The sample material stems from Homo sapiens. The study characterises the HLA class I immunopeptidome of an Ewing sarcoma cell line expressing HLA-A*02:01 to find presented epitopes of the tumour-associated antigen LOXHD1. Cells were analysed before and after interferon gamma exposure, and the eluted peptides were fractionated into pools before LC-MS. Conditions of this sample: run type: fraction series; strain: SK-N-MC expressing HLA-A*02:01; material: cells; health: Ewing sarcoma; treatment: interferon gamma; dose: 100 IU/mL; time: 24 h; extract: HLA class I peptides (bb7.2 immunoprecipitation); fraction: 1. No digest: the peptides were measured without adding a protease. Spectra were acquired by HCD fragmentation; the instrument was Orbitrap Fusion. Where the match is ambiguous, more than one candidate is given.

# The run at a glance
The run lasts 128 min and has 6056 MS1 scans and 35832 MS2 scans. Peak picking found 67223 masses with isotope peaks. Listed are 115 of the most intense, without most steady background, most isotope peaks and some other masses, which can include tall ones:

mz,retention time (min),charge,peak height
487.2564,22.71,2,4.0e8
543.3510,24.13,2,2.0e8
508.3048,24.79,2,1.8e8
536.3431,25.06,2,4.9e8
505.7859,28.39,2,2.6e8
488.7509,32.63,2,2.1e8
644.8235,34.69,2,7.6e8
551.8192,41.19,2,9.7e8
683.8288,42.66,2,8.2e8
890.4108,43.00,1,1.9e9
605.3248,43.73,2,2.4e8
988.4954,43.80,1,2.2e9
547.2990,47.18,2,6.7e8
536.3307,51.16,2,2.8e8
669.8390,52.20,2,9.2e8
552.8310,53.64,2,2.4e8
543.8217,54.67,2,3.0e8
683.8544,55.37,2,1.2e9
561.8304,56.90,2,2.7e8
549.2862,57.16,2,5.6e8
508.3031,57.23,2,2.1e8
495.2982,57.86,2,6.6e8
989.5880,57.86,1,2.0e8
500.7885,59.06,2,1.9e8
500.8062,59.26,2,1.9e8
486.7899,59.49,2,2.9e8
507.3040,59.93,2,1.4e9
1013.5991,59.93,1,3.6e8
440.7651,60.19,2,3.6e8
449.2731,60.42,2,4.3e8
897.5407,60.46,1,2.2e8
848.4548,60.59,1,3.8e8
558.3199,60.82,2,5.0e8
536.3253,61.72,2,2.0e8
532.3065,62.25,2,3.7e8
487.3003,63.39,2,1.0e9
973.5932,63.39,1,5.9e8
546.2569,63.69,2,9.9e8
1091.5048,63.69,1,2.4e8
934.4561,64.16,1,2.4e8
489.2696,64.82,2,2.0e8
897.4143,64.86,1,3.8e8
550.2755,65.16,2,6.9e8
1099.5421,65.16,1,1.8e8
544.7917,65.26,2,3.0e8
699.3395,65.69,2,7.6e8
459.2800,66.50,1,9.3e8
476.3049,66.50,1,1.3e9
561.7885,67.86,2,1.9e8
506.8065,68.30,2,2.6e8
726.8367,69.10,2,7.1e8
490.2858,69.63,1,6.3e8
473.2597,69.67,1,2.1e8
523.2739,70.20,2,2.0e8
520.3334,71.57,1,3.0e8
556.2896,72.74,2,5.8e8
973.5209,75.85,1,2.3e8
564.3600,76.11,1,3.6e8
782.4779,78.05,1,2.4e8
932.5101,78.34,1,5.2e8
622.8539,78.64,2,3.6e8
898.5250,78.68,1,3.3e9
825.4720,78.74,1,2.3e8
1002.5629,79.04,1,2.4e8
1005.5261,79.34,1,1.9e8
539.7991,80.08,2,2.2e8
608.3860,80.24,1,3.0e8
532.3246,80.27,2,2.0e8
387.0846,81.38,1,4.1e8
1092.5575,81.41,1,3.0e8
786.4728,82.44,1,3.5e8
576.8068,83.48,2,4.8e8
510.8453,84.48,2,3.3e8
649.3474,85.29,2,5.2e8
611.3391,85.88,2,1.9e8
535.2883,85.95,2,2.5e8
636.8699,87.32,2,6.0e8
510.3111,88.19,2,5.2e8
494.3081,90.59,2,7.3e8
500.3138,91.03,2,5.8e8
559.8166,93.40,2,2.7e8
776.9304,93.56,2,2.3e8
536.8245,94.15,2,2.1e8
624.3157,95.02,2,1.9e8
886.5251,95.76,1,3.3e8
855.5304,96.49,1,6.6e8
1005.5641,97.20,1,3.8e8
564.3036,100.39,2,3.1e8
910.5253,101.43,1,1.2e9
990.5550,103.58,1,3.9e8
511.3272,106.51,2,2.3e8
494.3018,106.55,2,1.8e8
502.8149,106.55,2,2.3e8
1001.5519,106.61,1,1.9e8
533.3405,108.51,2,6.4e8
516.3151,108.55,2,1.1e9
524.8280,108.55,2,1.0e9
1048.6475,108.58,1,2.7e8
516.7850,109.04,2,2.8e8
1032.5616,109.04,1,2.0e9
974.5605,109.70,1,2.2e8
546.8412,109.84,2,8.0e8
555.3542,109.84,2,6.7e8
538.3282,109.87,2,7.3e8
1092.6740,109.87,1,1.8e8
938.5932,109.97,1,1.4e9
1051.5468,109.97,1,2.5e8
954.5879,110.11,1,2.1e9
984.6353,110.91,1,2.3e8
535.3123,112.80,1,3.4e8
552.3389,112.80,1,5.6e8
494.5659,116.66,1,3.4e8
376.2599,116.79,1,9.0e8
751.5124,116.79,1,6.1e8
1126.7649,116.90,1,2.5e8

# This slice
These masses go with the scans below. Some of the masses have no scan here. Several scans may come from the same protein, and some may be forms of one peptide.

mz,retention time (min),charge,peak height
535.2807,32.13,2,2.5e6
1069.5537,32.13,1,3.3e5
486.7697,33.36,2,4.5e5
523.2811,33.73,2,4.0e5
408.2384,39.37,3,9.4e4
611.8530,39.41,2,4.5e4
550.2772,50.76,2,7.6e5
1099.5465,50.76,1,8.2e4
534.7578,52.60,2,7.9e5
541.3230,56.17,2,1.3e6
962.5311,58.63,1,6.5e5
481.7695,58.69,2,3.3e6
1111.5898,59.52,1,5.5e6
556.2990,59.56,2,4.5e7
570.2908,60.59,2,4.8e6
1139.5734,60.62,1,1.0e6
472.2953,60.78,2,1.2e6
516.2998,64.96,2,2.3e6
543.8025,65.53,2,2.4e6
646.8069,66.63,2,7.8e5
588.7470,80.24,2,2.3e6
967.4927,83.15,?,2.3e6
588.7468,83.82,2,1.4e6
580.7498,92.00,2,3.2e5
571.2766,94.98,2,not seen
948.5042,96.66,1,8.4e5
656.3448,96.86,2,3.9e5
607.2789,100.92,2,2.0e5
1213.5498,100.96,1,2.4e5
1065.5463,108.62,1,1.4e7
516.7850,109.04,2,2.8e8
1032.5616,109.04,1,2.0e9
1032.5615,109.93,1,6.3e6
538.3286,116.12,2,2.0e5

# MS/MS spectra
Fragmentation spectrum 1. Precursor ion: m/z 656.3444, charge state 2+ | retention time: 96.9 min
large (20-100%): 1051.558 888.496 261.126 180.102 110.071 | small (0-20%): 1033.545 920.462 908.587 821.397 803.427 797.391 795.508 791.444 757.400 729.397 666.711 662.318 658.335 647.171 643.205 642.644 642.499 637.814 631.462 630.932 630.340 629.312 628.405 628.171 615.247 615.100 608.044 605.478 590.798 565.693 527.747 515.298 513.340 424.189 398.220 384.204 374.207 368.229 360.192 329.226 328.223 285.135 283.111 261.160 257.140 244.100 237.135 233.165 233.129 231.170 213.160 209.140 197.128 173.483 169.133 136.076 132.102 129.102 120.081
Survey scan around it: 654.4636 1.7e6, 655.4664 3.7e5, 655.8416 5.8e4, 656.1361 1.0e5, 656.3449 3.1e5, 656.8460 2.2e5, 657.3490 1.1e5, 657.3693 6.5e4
Peak identities:
  132.10 y1+ +L
  231.17 y2+ +V
  368.23 y3+ +H
  515.30 y4+ +F
  791.44 y6+ +YI
  888.50 y7+ +P
  1051.56 y8+ +Y
  261.13 b2+ +LM(ox)
  424.19 b3+ +Y
  797.39 b6+ +PYI
  590.80 b9++ +FHV
  213.16 y2-H2O+
  197.13 b2-CH4SO+
  360.19 b3-CH4SO+
  233.13 a2+
  374.21 int(PYI)
  384.20 int(FHV)
  398.22 int(IFH)
  658.34 int(PYIFH)
  757.40 int(PYIFHV)
  110.07 immonium H
  120.08 immonium F
  136.08 immonium Y
Top hit: LM(ox)YPYIFHVL
Match confidence: high, 99%
Source protein: Constitutive coactivator of PPAR-gamma-like protein 1 (FAM120A, Q9NZB2)

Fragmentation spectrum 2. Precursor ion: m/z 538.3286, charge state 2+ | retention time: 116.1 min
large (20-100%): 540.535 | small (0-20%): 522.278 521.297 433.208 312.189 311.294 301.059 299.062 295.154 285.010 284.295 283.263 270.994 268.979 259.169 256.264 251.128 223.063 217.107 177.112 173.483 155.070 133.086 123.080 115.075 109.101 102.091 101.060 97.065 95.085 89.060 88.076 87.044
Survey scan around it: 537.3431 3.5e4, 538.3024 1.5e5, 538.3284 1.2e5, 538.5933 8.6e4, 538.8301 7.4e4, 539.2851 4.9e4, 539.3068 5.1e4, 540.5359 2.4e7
Peak identities: nothing assigned
Top hit: unidentified

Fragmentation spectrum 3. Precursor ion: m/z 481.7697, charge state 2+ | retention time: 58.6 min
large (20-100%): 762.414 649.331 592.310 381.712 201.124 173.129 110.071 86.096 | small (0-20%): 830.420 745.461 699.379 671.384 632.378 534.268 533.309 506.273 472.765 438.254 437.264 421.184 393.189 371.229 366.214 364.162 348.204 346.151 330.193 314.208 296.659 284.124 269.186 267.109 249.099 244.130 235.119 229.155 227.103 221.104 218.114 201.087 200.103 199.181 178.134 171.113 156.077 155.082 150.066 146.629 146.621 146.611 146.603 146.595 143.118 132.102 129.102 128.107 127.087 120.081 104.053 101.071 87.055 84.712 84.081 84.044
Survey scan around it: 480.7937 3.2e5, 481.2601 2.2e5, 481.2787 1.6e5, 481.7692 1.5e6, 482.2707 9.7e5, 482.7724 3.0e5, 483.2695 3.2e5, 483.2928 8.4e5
Peak identities:
  132.10 y1+ +L
  229.16 y2+ +P
  366.21 y3+ +H
  592.31 y5+ +PE
  296.66 y5++
  649.33 y6+ +G
  762.41 y7+ +L
  381.71 y7++
  438.25 y8++ +L
  201.12 b2+ +SL
  314.21 b3+ +L
  371.23 b4+ +G
  348.20 y3-H2O+
  173.13 a2+
  472.77 prec-H2O++
  127.09 int(GP-CO)
  143.12 int(LG-CO)
  155.08 int(GP)
  171.11 int(LG)
  227.10 int(PE)
  235.12 int(HP)
  249.10 int(EH-H2O)
  267.11 int(EH)
  284.12 int(GPE)
  346.15 int(PEH-H2O)
  364.16 int(PEH)
  421.18 int(GPEH)
  84.04 immonium E-H2O
  86.10 immonium L/I
  110.07 immonium H
Top hit: SLLGPEHPL
Match confidence: high, 99%
Source protein: Constitutive coactivator of PPAR-gamma-like protein 1 (FAM120A, Q9NZB2) (or a close relative)

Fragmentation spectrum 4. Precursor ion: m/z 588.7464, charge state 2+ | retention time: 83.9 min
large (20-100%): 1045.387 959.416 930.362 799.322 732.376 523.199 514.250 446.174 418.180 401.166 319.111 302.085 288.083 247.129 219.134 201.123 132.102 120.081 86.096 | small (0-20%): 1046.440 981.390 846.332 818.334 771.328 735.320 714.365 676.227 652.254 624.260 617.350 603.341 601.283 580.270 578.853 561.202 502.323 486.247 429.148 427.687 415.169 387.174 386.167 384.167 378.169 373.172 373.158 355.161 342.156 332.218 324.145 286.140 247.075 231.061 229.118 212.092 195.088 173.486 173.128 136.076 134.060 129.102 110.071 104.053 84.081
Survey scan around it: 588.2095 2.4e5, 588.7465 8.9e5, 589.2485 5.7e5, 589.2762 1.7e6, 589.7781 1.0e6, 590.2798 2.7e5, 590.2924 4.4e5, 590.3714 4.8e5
Peak identities:
  132.10 y1+ +I
  247.13 y2+ +D
  378.17 y3+ +M
  652.25 b5+
  799.32 b6+ +F
  930.36 b7+ +M
  1045.39 b8+ +D
  523.20 b8++
  229.12 y2-H2O+
  384.17 b3-CH4SO+
  735.32 b6-CH4SO+
  981.39 b8-CH4SO+
  624.26 a5+
  771.33 a6+
  342.16 int(HGF)
  86.10 immonium L/I
  104.05 immonium M
  110.07 immonium H
  120.08 immonium F
  136.08 immonium Y
Top hit: YM(ox)HGFFMDI
Match confidence: high, 99%
Source protein: Nucleolar protein 10 (NOL10, Q9BSC4)

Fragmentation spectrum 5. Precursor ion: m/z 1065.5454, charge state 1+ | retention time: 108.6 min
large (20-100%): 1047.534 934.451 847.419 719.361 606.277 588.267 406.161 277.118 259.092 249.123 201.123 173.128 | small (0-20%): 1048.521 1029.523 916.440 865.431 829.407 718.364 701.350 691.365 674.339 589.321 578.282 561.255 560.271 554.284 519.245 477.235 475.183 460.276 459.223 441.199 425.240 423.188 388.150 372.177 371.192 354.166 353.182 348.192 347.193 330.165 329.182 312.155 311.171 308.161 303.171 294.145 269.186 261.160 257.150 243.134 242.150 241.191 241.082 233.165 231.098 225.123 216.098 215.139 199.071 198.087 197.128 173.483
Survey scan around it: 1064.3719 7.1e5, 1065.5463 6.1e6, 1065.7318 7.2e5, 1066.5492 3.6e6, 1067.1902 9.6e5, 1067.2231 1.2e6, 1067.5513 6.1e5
Peak identities:
  347.19 y3+ +QSL
  460.28 y4+ +L
  589.32 y5+ +E
  718.36 y6+ +E
  865.43 y7+ +F
  201.12 b2+ +SL
  348.19 b3+ +F
  477.24 b4+ +E
  606.28 b5+ +E
  719.36 b6+ +L
  847.42 b7+ +Q
  934.45 b8+ +S
  329.18 y3-H2O+
  459.22 b4-H2O+
  588.27 b5-H2O+
  701.35 b6-H2O+
  829.41 b7-H2O+
  916.44 b8-H2O+
  173.13 a2+
  578.28 a5+
  691.37 a6+
  1047.53 prec-H2O+
  1048.52 prec-NH3+
  198.09 int(QS-H2O)
  215.14 int(EL-CO)
  216.10 int(QS)
  225.12 int(EL-H2O)
  231.10 int(EE-CO)
  233.17 int(LF-CO)
  241.08 int(EE-H2O)
  242.15 int(LQ)
  243.13 int(EL)
  249.12 int(FE-CO)
  259.09 int(EE)
  261.16 int(LF)
  277.12 int(FE)
  353.18 int(ELQ-H2O)
  354.17 int(EEL-H2O)
  371.19 int(ELQ)
  372.18 int(EEL)
  388.15 int(FEE-H2O)
  406.16 int(FEE)
  519.25 int(LFEE)
Top hit: SLFEELQSL
Match confidence: high, 99%
Source protein: Cytosolic purine 5'-nucleotidase (NT5C2, P49902)

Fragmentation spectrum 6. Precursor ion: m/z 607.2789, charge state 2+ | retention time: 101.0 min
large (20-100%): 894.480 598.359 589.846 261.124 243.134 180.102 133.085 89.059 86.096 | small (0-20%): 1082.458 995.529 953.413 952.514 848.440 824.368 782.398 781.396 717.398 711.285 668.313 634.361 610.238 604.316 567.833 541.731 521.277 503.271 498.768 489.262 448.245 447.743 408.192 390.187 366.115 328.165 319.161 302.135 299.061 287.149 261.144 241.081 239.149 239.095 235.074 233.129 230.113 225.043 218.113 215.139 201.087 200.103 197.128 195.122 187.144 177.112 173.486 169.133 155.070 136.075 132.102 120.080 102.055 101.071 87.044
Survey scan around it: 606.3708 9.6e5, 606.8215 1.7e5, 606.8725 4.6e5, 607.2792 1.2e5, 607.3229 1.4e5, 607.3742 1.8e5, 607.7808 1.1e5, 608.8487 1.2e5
Peak identities:
  132.10 y1+ +L
  261.14 y2+ +E
  390.19 y3+ +E
  503.27 y4+ +L
  604.32 y5+ +T
  848.44 y7+ +PF
  235.07 b2+ +SM(ox)
  366.12 b3+ +M
  610.24 b5+ +PF
  711.29 b6+ +T
  824.37 b7+ +L
  953.41 b8+ +E
  1082.46 b9+ +E
  243.13 y2-H2O+
  86.10 immonium L/I
  102.06 immonium E
  120.08 immonium F
Top hit: SM(ox)MPFTLEEL
Match confidence: fairly high, 95%
Source protein: Ubiquitin-protein ligase E3C (UBE3C, Q15386)

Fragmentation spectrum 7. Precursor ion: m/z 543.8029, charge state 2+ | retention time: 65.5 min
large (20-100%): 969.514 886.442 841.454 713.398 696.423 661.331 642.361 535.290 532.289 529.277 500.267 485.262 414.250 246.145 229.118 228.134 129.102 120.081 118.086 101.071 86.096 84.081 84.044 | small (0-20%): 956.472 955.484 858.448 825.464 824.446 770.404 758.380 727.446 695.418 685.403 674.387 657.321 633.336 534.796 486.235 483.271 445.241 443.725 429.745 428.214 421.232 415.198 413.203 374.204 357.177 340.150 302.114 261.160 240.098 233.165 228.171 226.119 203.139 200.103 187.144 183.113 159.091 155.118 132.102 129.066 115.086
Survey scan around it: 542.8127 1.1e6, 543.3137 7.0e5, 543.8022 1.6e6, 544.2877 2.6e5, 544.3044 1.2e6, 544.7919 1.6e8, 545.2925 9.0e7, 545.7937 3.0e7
Peak identities:
  118.09 y1+ +V
  246.15 y2+ +Q
  374.20 y3+ +Q
  445.24 y4+ +A
  228.17 b2+ +KV
  414.25 b3+ +W
  529.28 b4+ +D
  642.36 b5+ +L
  713.40 b6+ +A
  841.45 b7+ +Q
  421.23 b7++
  969.51 b8+ +Q
  485.26 b8++
  228.13 y2-H2O+
  229.12 y2-NH3+
  357.18 y3-NH3+
  428.21 y4-NH3+
  685.40 a6+
  534.80 prec-H2O++
  535.29 prec-NH3++
  200.10 int(AQ)
  302.11 int(WD)
  415.20 int(WDL)
  486.24 int(WDLA)
  84.04 immonium Q-NH3
  84.08 immonium K-NH3
  86.10 immonium L/I
  101.07 immonium Q
  159.09 immonium W
Top hit: KVWDLAQQV
Match confidence: high, 99%
Source protein: Methylosome protein WDR77 (WDR77, Q9BQA1)
Probably mixed in: RLFDEPQLA (2+), giving y2+ 203.14, b4+ 532.29, b5+ 661.33, b6+ 758.38, b7+ 886.44

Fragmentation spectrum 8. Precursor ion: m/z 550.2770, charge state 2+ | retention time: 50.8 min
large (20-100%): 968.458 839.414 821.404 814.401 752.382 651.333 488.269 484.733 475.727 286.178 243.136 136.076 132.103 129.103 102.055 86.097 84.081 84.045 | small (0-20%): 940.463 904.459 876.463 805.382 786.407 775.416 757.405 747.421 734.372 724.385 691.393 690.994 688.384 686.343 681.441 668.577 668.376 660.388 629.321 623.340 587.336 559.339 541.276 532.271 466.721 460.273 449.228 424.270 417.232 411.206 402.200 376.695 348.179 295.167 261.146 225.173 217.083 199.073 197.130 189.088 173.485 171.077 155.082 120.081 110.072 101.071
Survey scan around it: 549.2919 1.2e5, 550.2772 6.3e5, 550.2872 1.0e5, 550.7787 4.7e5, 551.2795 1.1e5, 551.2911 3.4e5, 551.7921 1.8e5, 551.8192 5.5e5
Peak identities:
  132.10 y1+ +L
  261.15 y2+ +E
  348.18 y3+ +S
  449.23 y4+ +T
  417.23 b3+ +RLM(ox)
  488.27 b4+ +A
  651.33 b5+ +Y
  752.38 b6+ +T
  376.70 b6++
  839.41 b7+ +S
  968.46 b8+ +E
  484.73 b8++
  243.14 y2-H2O+
  424.27 b4-CH4SO+
  587.34 b5-CH4SO+
  688.38 b6-CH4SO+
  734.37 b6-H2O+
  775.42 b7-CH4SO+
  821.40 b7-H2O+
  411.21 b7-H2O++
  904.46 b8-CH4SO+
  475.73 b8-H2O++
  460.27 a4+
  623.34 a5+
  724.39 a6+
  940.46 a8+
  541.28 prec-H2O++
  171.08 int(TS-H2O)
  189.09 int(TS)
  199.07 int(SE-H2O)
  217.08 int(SE)
  84.05 immonium E-H2O
  86.10 immonium L/I
  102.06 immonium E
  136.08 immonium Y
Top hit: RLM(ox)AYTSEL
Match confidence: high, 99%
Source protein: Rhotekin-2 (RTKN2, Q8IZC4)

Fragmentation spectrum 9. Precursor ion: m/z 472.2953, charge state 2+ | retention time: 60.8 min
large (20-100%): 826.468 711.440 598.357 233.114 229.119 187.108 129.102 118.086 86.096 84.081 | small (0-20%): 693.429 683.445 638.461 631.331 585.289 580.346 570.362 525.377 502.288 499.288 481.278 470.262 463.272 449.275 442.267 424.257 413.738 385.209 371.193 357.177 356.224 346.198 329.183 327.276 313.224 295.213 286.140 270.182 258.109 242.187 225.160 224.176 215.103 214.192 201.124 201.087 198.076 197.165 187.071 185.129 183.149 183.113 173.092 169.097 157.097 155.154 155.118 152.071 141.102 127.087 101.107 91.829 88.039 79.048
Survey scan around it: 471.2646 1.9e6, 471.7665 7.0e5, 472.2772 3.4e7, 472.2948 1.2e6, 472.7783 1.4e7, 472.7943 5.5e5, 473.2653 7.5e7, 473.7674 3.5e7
Peak identities:
  242.19 b2+ +KL
  525.38 b5+ +VAI
  638.46 b6+ +I
  201.09 y2-H2O+
  224.18 b2-H2O+
  225.16 b2-NH3+
  101.11 a1+
  214.19 a2+
  84.08 immonium K-NH3
  86.10 immonium L/I
Top hit: KLVAIISEA
Match confidence: low, 45%
Alternatives: KLEQVITL (very low, 15%)
More than one sequence is compatible with the scan.
Source protein: Protein strawberry notch homolog 2 (SBNO2, Q9Y2G9), if the peptide is right

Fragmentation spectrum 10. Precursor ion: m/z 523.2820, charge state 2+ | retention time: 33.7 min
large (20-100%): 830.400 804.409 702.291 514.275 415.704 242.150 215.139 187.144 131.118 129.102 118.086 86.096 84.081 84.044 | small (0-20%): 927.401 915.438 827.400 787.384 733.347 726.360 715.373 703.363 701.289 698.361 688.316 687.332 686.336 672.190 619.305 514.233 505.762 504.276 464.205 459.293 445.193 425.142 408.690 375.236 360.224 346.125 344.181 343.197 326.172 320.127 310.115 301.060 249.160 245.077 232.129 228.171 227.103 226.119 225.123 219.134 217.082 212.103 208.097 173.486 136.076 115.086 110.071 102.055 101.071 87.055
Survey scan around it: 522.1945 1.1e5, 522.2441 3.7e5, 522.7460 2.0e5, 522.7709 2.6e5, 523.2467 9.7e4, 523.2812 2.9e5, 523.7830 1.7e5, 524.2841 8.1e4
Peak identities:
  118.09 y1+ +V
  232.13 y2+ +N
  360.22 y3+ +K
  459.29 y4+ +V
  703.36 y6+ +DE
  804.41 y7+ +T
  242.15 b2+ +LQ
  343.20 b3+ +T
  686.34 b6+ +DEV
  787.38 y7-NH3+
  915.44 y8-NH3+
  225.12 b2-NH3+
  326.17 b3-NH3+
  514.28 prec-H2O++
  346.13 int(TDE)
  445.19 int(TDEV)
  84.04 immonium E-H2O
  84.08 immonium K-NH3
  86.10 immonium L/I
  87.06 immonium N
  101.07 immonium Q
  102.06 immonium E
Top hit: LQTDEVKNV
Match confidence: high, 99%
Source protein: Erlin-2 (ERLIN2, O94905) (or a close relative)

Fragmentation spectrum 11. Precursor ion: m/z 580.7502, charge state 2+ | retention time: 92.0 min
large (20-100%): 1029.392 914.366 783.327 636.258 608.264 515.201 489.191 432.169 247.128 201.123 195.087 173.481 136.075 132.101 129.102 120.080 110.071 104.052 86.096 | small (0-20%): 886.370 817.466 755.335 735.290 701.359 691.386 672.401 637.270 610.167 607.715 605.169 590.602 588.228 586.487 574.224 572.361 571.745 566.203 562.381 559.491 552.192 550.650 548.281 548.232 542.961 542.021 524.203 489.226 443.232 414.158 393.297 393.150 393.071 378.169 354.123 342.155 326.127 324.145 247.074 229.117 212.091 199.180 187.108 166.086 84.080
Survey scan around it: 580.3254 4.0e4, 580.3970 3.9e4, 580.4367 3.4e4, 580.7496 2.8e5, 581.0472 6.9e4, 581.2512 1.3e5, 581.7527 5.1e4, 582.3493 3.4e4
Compared with scan 4, the neutral mass is about 15.99 Da lighter. Recurring here: that scan's y1+, y2+ and y3+. Moved by the same mass, divided by the ion's charge: that scan's b5+ to 636.26, b6+ to 783.33, b7+ to 914.37, b8+ to 1029.39, b8++ to 515.20.
Peak identities:
  132.10 y1+ +I
  247.13 y2+ +D
  378.17 y3+ +M
  432.17 b3+ +YMH
  489.19 b4+ +G
  636.26 b5+ +F
  783.33 b6+ +F
  914.37 b7+ +M
  1029.39 b8+ +D
  515.20 b8++
  229.12 y2-H2O+
  414.16 b3-H2O+
  608.26 a5+
  755.34 a6+
  886.37 a7+
  571.75 prec-H2O++
  195.09 int(HG)
  247.07 int(MD)
  326.13 int(MHG)
  342.16 int(HGF)
  489.23 int(HGFF)
  86.10 immonium L/I
  104.05 immonium M
  110.07 immonium H
  120.08 immonium F
  136.08 immonium Y
Top hit: YMHGFFMDI
Match confidence: high, 99%
Source protein: Nucleolar protein 10 (NOL10, Q9BSC4)

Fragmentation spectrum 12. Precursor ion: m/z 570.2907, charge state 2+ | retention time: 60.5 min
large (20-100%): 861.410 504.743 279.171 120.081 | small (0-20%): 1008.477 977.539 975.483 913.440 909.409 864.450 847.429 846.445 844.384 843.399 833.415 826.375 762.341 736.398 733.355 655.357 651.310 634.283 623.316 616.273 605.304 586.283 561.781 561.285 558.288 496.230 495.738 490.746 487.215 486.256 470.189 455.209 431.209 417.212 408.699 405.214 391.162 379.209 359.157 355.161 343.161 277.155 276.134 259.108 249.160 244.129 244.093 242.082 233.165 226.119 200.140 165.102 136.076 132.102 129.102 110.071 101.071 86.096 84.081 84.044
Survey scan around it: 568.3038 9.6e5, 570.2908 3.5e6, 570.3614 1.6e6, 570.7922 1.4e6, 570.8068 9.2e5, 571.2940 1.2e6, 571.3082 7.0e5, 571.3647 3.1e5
Peak identities:
  132.10 y1+ +I
  279.17 y2+ +F
  864.45 y7+
  276.13 b2+ +FQ
  391.16 b3+ +D
  634.28 b5+ +KD
  762.34 b6+ +Q
  861.41 b7+ +V
  431.21 b7++
  1008.48 b8+ +F
  504.74 b8++
  975.48 y8-NH3+
  259.11 b2-NH3+
  616.27 b5-H2O+
  843.40 b7-H2O+
  844.38 b7-NH3+
  495.74 b8-H2O++
  496.23 b8-NH3++
  833.42 a7+
  561.29 prec-H2O++
  561.78 prec-NH3++
  244.09 int(QD)
  244.13 int(DK)
  343.16 int(DQV)
  359.16 int(DKD)
  487.22 int(QDKD)
  84.04 immonium Q-NH3
  84.08 immonium K-NH3
  86.10 immonium L/I
  101.07 immonium Q
  120.08 immonium F
Top hit: FQDKDQVFI
Match confidence: high, 99%
Source protein: General transcription factor 3C polypeptide 1 (GTF3C1, Q12789)
Probably mixed in: YLQIHPQEL (2+), giving b2+ 277.16, b3+ 405.21, y4+ 486.26, y5+ 623.32, b5+ 655.36, y6+ 736.40, y8+ 977.54

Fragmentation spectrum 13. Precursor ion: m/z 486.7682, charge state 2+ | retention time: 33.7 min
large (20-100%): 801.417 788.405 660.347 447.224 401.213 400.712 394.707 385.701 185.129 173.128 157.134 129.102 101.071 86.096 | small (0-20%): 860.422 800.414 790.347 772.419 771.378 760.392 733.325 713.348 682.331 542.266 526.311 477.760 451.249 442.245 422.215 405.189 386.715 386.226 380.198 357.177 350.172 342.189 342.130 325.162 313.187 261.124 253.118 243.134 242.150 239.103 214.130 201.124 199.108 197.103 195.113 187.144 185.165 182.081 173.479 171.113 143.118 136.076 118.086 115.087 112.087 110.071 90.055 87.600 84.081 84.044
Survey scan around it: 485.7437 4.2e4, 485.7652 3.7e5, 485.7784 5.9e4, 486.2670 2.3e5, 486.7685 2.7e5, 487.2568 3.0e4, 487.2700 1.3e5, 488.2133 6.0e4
Peak identities:
  90.06 y1+ +A
  253.12 y2+ +Y
  350.17 y3+ +P
  447.22 y4+ +P
  660.35 y6+ +GR
  788.41 y7+ +Q
  394.71 y7++
  451.25 y8++ +I
  185.13 b2+ +AI
  313.19 b3+ +Q
  526.31 b5+ +GR
  442.25 b8++ +PPY
  771.38 y7-NH3+
  157.13 a2+
  477.76 prec-H2O++
  195.11 int(PP)
  214.13 int(GR)
  242.15 int(IQ)
  261.12 int(PY)
  342.19 int(QGR)
  84.04 immonium Q-NH3
  86.10 immonium L/I
  101.07 immonium Q
  112.09 immonium R-NH3
  136.08 immonium Y
Top hit: AIQGRPPYA
Match confidence: high, 99%
Source protein: Constitutive coactivator of PPAR-gamma-like protein 1 (FAM120A, Q9NZB2)

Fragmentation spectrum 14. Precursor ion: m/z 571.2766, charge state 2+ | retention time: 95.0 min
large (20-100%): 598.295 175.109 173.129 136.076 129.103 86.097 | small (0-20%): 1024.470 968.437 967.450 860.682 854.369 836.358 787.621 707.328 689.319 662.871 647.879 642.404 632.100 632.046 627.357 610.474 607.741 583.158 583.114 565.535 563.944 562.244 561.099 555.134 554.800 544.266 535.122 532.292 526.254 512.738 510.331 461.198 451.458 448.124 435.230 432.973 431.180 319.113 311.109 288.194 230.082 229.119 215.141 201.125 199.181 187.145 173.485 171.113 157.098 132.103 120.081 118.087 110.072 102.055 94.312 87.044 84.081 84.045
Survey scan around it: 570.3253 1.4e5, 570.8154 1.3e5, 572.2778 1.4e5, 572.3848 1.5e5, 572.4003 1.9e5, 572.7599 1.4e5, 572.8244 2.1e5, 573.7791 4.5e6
Peak identities:
  118.09 y1+ +V
  175.11 y2+ +G
  288.19 y3+ +I
  435.23 y4+ +M(ox)
  598.30 y5+ +Y
  201.13 b2+ +SL
  431.18 b4+ +DD
  544.27 b5+ +I
  707.33 b6+ +Y
  854.37 b7+ +M(ox)
  967.45 b8+ +I
  1024.47 b9+ +G
  157.10 y2-H2O+
  526.25 b5-H2O+
  689.32 b6-H2O+
  836.36 b7-H2O+
  173.13 a2+
  171.11 int(IG)
  229.12 int(LD)
  311.11 int(YM(ox))
  86.10 immonium L/I
  136.08 immonium Y
Top hit: SLDDIYM(ox)IGV
Match confidence: high, 99%
Source protein: Lipase member H (LIPH, Q8WWY8)

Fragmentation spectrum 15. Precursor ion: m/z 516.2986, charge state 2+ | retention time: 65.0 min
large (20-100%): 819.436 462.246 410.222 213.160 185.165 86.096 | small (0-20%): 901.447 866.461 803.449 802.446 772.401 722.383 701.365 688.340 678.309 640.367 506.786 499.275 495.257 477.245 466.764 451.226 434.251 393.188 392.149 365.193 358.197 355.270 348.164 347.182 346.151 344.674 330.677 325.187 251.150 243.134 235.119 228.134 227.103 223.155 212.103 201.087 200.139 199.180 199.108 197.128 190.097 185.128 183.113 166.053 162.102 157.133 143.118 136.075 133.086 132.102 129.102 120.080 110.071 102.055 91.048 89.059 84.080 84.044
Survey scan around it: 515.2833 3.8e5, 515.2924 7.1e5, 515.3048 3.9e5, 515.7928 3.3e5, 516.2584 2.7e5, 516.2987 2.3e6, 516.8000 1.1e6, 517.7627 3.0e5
Peak identities:
  132.10 y1+ +L
  358.20 y3+ +PE
  495.26 y4+ +H
  722.38 y6+ +NI
  819.44 y7+ +P
  410.22 y7++
  466.76 y8++ +L
  213.16 b2+ +VL
  243.13 y2-H2O+
  477.25 y4-H2O+
  185.17 a2+
  199.11 int(PE-CO)
  200.14 int(NI-CO)
  212.10 int(PN)
  223.16 int(IH-CO)
  227.10 int(PE)
  228.13 int(NI)
  235.12 int(HP)
  251.15 int(IH)
  325.19 int(LPN)
  365.19 int(NIH)
  462.25 int(PNIH)
  688.34 int(PNIHPE)
  84.04 immonium E-H2O
  86.10 immonium L/I
  102.06 immonium E
  110.07 immonium H
Top hit: VLPNIHPEL
Match confidence: high, 99%
Source protein: Core histone macro-H2A.1 (MACROH2A1, O75367)

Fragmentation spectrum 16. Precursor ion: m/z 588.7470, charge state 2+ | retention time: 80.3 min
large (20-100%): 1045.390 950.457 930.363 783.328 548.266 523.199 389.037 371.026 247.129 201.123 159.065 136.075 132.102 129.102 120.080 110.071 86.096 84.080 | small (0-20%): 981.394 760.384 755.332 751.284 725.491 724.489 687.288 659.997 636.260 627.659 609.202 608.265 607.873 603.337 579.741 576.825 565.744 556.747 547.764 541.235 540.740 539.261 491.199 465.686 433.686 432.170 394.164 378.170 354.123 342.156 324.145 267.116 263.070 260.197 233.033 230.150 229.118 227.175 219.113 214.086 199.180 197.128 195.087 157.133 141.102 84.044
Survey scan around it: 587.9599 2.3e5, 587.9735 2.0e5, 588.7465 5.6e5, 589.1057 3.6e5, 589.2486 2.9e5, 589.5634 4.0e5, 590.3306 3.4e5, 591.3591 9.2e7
Same precursor as scan 4, but 4 min earlier. A modification may sit on another residue here, which would move the fragments between the two sites. Recurring here: scan 4's b7+, b8+, b8++, y1+ and y2+.
Peak identities:
  132.10 y1+ +I
  247.13 y2+ +D
  394.16 y3+ +M(ox)
  541.24 y4+ +F
  432.17 b3+ +YMH
  636.26 b5+ +GF
  783.33 b6+ +F
  930.36 b7+ +M(ox)
  465.69 b7++
  1045.39 b8+ +D
  523.20 b8++
  229.12 y2-H2O+
  981.39 b8-CH4SO+
  267.12 a2+
  608.27 a5+
  755.33 a6+
  556.75 prec-CH4SO++
  579.74 prec-H2O++
  342.16 int(HGF)
  86.10 immonium L/I
  110.07 immonium H
  120.08 immonium F
  136.08 immonium Y
Top hit: YMHGFFM(ox)DI
Match confidence: high, 99%
Source protein: Nucleolar protein 10 (NOL10, Q9BSC4)

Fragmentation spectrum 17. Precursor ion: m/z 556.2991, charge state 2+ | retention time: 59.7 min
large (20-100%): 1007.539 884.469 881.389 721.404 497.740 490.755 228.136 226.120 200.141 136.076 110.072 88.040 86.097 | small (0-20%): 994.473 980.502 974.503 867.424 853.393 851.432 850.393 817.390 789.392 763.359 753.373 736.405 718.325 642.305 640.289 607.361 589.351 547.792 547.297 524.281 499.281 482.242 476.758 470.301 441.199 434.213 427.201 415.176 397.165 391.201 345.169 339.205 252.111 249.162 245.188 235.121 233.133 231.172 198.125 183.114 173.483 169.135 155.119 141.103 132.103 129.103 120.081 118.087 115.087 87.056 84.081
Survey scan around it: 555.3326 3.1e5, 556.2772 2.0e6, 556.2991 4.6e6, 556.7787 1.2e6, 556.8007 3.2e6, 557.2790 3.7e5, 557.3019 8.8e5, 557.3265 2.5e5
Peak identities:
  132.10 y1+ +I
  245.19 y2+ +L
  470.30 y4+ +PQ
  607.36 y5+ +H
  721.40 y6+ +N
  884.47 y7+ +Y
  499.28 y8++ +L
  228.14 b2+ +NL
  391.20 b3+ +Y
  642.31 b5+ +NH
  867.42 b7+ +PQ
  434.21 b7++
  980.50 b8+ +L
  490.76 b8++
  850.39 b7-NH3+
  482.24 b8-NH3++
  87.06 a1+
  200.14 a2+
  547.30 prec-H2O++
  547.79 prec-NH3++
  198.13 int(PQ-CO)
  226.12 int(PQ)
  235.12 int(HP)
  252.11 int(NH)
  339.21 int(PQL)
  415.18 int(YNH)
  86.10 immonium L/I
  110.07 immonium H
  136.08 immonium Y
Top hit: NLYNHPQLI
Match confidence: high, 99%
Source protein: Protein LTV1 homolog (LTV1, Q96GA3)
Probably mixed in: M(ox)LDDRAYLV (2+), giving y1+ 118.09, y2+ 231.17, b6+ 718.33, y6+ 736.41, y7+ 851.43, b7+ 881.39, b8+ 994.47

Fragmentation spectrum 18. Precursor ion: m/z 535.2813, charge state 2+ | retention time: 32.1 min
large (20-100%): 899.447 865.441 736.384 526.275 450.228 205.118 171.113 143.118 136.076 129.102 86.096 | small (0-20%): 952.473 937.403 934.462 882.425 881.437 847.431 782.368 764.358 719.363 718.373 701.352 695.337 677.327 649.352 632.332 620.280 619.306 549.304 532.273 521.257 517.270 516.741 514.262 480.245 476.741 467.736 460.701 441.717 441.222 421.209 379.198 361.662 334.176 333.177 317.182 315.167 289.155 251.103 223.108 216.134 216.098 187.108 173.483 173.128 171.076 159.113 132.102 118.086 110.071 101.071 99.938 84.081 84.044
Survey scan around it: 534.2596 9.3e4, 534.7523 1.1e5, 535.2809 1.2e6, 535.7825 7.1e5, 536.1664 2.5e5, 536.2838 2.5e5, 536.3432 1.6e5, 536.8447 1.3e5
Peak identities:
  118.09 y1+ +V
  205.12 y2+ +S
  333.18 y3+ +Q
  521.26 y5+ +TS
  649.35 y6+ +K
  736.38 y7+ +S
  899.45 y8+ +Y
  450.23 y8++
  171.11 b2+ +GL
  334.18 b3+ +Y
  421.21 b4+ +S
  549.30 b5+ +K
  865.44 b8+ +TSQ
  952.47 b9+ +S
  476.74 b9++
  187.11 y2-H2O+
  315.17 y3-H2O+
  718.37 y7-H2O+
  881.44 y8-H2O+
  882.43 y8-NH3+
  441.22 y8-H2O++
  441.72 y8-NH3++
  532.27 b5-NH3+
  847.43 b8-H2O+
  934.46 b9-H2O+
  467.74 b9-H2O++
  143.12 a2+
  526.28 prec-H2O++
  216.10 int(SQ)
  216.13 int(SK)
  223.11 int(YS-CO)
  251.10 int(YS)
  317.18 int(SKT)
  379.20 int(YSK)
  480.25 int(YSKT)
  84.04 immonium Q-NH3
  84.08 immonium K-NH3
  86.10 immonium L/I
  101.07 immonium Q
  136.08 immonium Y
Top hit: GLYSKTSQSV
Match confidence: high, 99%
Source protein: Calcium-transporting ATPase type 2C member 1 (ATP2C1, P98194)

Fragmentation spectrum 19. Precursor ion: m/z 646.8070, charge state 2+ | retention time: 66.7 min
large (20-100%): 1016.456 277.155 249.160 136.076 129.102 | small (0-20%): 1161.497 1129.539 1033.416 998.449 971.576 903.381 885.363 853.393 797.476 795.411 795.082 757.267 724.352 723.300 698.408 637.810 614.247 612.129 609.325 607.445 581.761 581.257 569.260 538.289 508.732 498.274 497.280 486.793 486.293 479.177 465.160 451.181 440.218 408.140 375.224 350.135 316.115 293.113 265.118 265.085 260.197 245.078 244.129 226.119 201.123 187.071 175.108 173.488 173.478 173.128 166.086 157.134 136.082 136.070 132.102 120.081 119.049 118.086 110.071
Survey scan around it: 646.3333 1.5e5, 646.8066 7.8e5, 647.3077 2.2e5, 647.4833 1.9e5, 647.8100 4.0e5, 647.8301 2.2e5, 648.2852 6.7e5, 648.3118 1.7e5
Peak identities:
  132.10 y1+ +L
  260.20 y2+ +K
  375.22 y3+ +D
  538.29 y4+ +Y
  609.33 y5+ +A
  724.35 y6+ +D
  853.39 y7+ +E
  1016.46 y8+ +Y
  508.73 y8++
  1129.54 y9+ +I
  277.16 b2+ +YI
  440.22 b3+ +Y
  569.26 b4+ +E
  1033.42 b8+
  581.26 b9++ +K
  998.45 y8-H2O+
  249.16 a2+
  187.07 int(DA)
  244.13 int(DK)
  245.08 int(ED)
  265.12 int(YE-CO)
  293.11 int(YE)
  316.12 int(EDA)
  350.14 int(DAY)
  408.14 int(YED)
  465.16 int(DAYD)
  479.18 int(YEDA)
  136.08 immonium Y
  581.76 b9++ iso1
Top hit: YIYEDAYDKL
Match confidence: high, 99%
Source protein: Ubiquitin-protein ligase E3C (UBE3C, Q15386)

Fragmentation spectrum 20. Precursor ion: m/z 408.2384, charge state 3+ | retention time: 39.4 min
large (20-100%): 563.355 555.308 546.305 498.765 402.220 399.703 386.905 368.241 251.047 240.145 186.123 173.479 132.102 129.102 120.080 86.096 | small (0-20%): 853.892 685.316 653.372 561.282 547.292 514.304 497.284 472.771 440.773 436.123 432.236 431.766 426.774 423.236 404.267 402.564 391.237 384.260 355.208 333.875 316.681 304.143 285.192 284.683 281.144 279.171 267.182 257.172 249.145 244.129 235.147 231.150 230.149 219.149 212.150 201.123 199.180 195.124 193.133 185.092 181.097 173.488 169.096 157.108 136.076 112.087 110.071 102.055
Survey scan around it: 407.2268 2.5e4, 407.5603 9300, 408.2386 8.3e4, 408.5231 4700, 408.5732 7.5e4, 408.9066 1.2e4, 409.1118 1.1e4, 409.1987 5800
Peak identities:
  132.10 y1+ +L
  279.17 y2+ +F
  563.36 y5+ +GKV
  304.14 b2+ +RM(ox)
  432.24 b3+ +K
  561.28 b4+ +E
  281.14 b4++
  423.24 b7++ +VGK
  472.77 b8++ +V
  546.31 b9++ +F
  240.15 b2-CH4SO+
  368.24 b3-CH4SO+
  497.28 b4-CH4SO+
  653.37 b6-CH4SO+
  386.91 prec-CH4SO+++
  402.56 prec-NH3+++
  285.19 int(VGK)
  384.26 int(VGKV)
  86.10 immonium L/I
  102.06 immonium E
  112.09 immonium R-NH3
  120.08 immonium F
Top hit: RM(ox)KEVGKVFL
Match confidence: high, 99%
Source protein: Cytosolic purine 5'-nucleotidase (NT5C2, P49902)

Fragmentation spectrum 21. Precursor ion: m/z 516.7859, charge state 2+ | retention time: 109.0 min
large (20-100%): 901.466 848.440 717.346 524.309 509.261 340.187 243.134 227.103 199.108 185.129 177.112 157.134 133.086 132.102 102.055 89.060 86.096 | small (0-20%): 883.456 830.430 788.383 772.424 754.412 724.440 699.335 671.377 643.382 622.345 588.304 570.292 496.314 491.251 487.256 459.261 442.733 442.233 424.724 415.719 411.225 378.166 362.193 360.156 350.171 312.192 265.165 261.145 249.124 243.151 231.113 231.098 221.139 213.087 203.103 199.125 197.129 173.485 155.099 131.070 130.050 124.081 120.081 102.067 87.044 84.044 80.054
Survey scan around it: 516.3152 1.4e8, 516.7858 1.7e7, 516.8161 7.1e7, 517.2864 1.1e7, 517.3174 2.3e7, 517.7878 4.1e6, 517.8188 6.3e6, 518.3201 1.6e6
Peak identities:
  132.10 y1+ +L
  261.15 y2+ +E
  362.19 y3+ +T
  509.26 y4+ +F
  622.35 y5+ +I
  848.44 y7+ +PE
  185.13 b2+ +AL
  411.23 b4+ +PE
  524.31 b5+ +I
  671.38 b6+ +F
  772.42 b7+ +T
  901.47 b8+ +E
  243.13 y2-H2O+
  491.25 y4-H2O+
  830.43 y7-H2O+
  754.41 b7-H2O+
  883.46 b8-H2O+
  157.13 a2+
  496.31 a5+
  643.38 a6+
  199.11 int(PE-CO)
  203.10 int(TE-CO)
  213.09 int(TE-H2O)
  227.10 int(PE)
  231.10 int(TE)
  231.11 int(FT-H2O)
  249.12 int(FT)
  340.19 int(LPE)
  360.16 int(FTE-H2O)
  378.17 int(FTE)
  487.26 int(PEIF)
  588.30 int(PEIFT)
  717.35 int(PEIFTE)
  84.04 immonium E-H2O
  86.10 immonium L/I
  102.06 immonium E
  120.08 immonium F
Top hit: ALPEIFTEL
Match confidence: high, 99%
Source protein: Eukaryotic translation initiation factor 2 subunit 3B (EIF2S3B, Q2VIR3) (or a close relative)

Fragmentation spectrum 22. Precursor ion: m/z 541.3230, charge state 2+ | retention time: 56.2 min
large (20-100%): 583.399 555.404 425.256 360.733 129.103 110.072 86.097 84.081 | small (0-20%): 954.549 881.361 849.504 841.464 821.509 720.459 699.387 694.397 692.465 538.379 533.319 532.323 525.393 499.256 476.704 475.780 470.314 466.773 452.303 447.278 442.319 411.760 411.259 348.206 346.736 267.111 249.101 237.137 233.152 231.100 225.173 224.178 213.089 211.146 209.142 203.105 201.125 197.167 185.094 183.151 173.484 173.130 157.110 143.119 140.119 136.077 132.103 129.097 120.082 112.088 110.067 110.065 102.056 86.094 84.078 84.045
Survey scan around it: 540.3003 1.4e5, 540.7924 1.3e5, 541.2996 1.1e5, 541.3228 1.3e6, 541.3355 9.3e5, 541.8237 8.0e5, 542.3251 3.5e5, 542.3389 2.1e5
Peak identities:
  132.10 y1+ +L
  233.15 y2+ +T
  499.26 y4+ +HE
  470.31 b4+
  583.40 b5+ +I
  720.46 b6+ +H
  360.73 b6++
  849.50 b7+ +E
  425.26 b7++
  475.78 b8++ +T
  452.30 b4-H2O+
  466.77 b8-H2O++
  442.32 a4+
  555.40 a5+
  692.47 a6+
  821.51 a7+
  532.32 prec-H2O++
  173.13 int(LS-CO)
  201.13 int(LS)
  203.11 int(ET-CO)
  213.09 int(ET-H2O)
  231.10 int(ET)
  249.10 int(HE-H2O)
  267.11 int(HE)
  84.05 immonium E-H2O
  86.10 immonium L/I
  102.06 immonium E
  110.07 immonium H
  112.09 immonium R-NH3
Top hit: RLLSIHETL
Match confidence: high, 99%
Source protein: P3 protein (SLC10A3, P09131)

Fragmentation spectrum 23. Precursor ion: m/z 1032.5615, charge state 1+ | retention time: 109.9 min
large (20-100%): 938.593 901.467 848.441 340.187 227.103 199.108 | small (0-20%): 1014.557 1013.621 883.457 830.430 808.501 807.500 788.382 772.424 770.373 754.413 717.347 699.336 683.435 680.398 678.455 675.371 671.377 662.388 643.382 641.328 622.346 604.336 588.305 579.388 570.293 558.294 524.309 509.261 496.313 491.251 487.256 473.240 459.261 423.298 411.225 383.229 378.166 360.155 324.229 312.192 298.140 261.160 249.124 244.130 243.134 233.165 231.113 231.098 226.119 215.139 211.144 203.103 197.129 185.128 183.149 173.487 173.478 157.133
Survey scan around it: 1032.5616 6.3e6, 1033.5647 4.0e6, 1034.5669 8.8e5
The same neutral mass as scan 21, in a different charge state. The peaks in common include scan 21's b4+, b5+, b6+, b7+, b8+, y4+, y5+ and y7+.
Peak identities:
  509.26 y4+
  622.35 y5+ +I
  848.44 y7+ +PE
  185.13 b2+ +AL
  411.23 b4+ +PE
  524.31 b5+ +I
  671.38 b6+ +F
  772.42 b7+ +T
  901.47 b8+ +E
  243.13 y2-H2O+
  491.25 y4-H2O+
  604.34 y5-H2O+
  830.43 y7-H2O+
  754.41 b7-H2O+
  883.46 b8-H2O+
  157.13 a2+
  383.23 a4+
  496.31 a5+
  643.38 a6+
  1014.56 prec-H2O+
  340.19 int(LPE)
  360.16 int(FTE-H2O)
  378.17 int(FTE)
  487.26 int(PEIF)
  588.31 int(PEIFT)
  717.35 int(PEIFTE)
Top hit: ALPEIFTEL
Match confidence: high, 99%
Source protein: Eukaryotic translation initiation factor 2 subunit 3B (EIF2S3B, Q2VIR3) (or a close relative)

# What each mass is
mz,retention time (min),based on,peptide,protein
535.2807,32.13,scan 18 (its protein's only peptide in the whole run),GLYSKTSQSV,ATP2C1 (rests on one peptide)
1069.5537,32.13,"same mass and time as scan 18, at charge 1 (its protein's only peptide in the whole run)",GLYSKTSQSV,ATP2C1 (rests on one peptide)
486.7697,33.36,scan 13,AIQGRPPYA,FAM120A
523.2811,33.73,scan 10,LQTDEVKNV,ERLIN2 (or a close relative)
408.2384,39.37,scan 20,RM(ox)KEVGKVFL,NT5C2
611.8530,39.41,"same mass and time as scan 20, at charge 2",RM(ox)KEVGKVFL,NT5C2
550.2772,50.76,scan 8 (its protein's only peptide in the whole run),RLM(ox)AYTSEL,RTKN2 (rests on one peptide)
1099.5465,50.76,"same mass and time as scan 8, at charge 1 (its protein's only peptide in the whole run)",RLM(ox)AYTSEL,RTKN2 (rests on one peptide)
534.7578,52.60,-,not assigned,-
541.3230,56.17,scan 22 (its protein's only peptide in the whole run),RLLSIHETL,SLC10A3 (rests on one peptide)
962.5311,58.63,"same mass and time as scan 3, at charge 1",SLLGPEHPL,FAM120A (or a close relative)
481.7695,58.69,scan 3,SLLGPEHPL,FAM120A (or a close relative)
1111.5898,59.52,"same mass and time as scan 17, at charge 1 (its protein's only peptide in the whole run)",NLYNHPQLI,LTV1 (rests on one peptide)
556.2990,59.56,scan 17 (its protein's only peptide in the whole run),NLYNHPQLI,LTV1 (rests on one peptide)
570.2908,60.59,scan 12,FQDKDQVFI,GTF3C1
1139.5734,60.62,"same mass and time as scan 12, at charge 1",FQDKDQVFI,GTF3C1
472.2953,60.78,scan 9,KLVAIISEA (only a guess),"SBNO2, if the peptide is right"
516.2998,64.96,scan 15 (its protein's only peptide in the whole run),VLPNIHPEL,MACROH2A1 (rests on one peptide)
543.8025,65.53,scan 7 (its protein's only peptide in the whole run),KVWDLAQQV,WDR77 (rests on one peptide)
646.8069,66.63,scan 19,YIYEDAYDKL,UBE3C
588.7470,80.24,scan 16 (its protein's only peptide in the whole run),YMHGFFM(ox)DI,NOL10 (rests on one peptide)
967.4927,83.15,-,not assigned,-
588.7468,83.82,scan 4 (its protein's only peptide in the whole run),YM(ox)HGFFMDI,NOL10 (rests on one peptide)
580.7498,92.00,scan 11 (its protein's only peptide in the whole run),YMHGFFMDI,NOL10 (rests on one peptide)
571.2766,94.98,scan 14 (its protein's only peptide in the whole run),SLDDIYM(ox)IGV,LIPH (rests on one peptide)
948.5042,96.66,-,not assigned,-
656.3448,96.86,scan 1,LM(ox)YPYIFHVL,FAM120A
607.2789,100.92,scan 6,SM(ox)MPFTLEEL,UBE3C
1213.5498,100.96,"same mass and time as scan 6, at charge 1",SM(ox)MPFTLEEL,UBE3C
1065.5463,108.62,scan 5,SLFEELQSL,NT5C2
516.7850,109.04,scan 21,ALPEIFTEL,EIF2S3B (or a close relative)
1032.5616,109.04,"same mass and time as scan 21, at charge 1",ALPEIFTEL,EIF2S3B (or a close relative)
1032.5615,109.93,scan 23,ALPEIFTEL,EIF2S3B (or a close relative)
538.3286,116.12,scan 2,not assigned,-

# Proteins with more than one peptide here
- Scans 1, 3 and 13: 3 peptides of Constitutive coactivator of PPAR-gamma-like protein 1 (FAM120A, Q9NZB2). These scans cover residues 256-264, 567-576 and 1013-1021 of its 1118 residues. 1 of the peptides could also come from a close relative.
- Scans 5 and 20: 2 peptides of Cytosolic purine 5'-nucleotidase (NT5C2, P49902). These scans cover residues 238-247 and 387-395 of its 561 residues.
- Scans 6 and 19: 2 peptides of Ubiquitin-protein ligase E3C (UBE3C, Q15386). These scans cover residues 533-542 and 731-740 of its 1083 residues.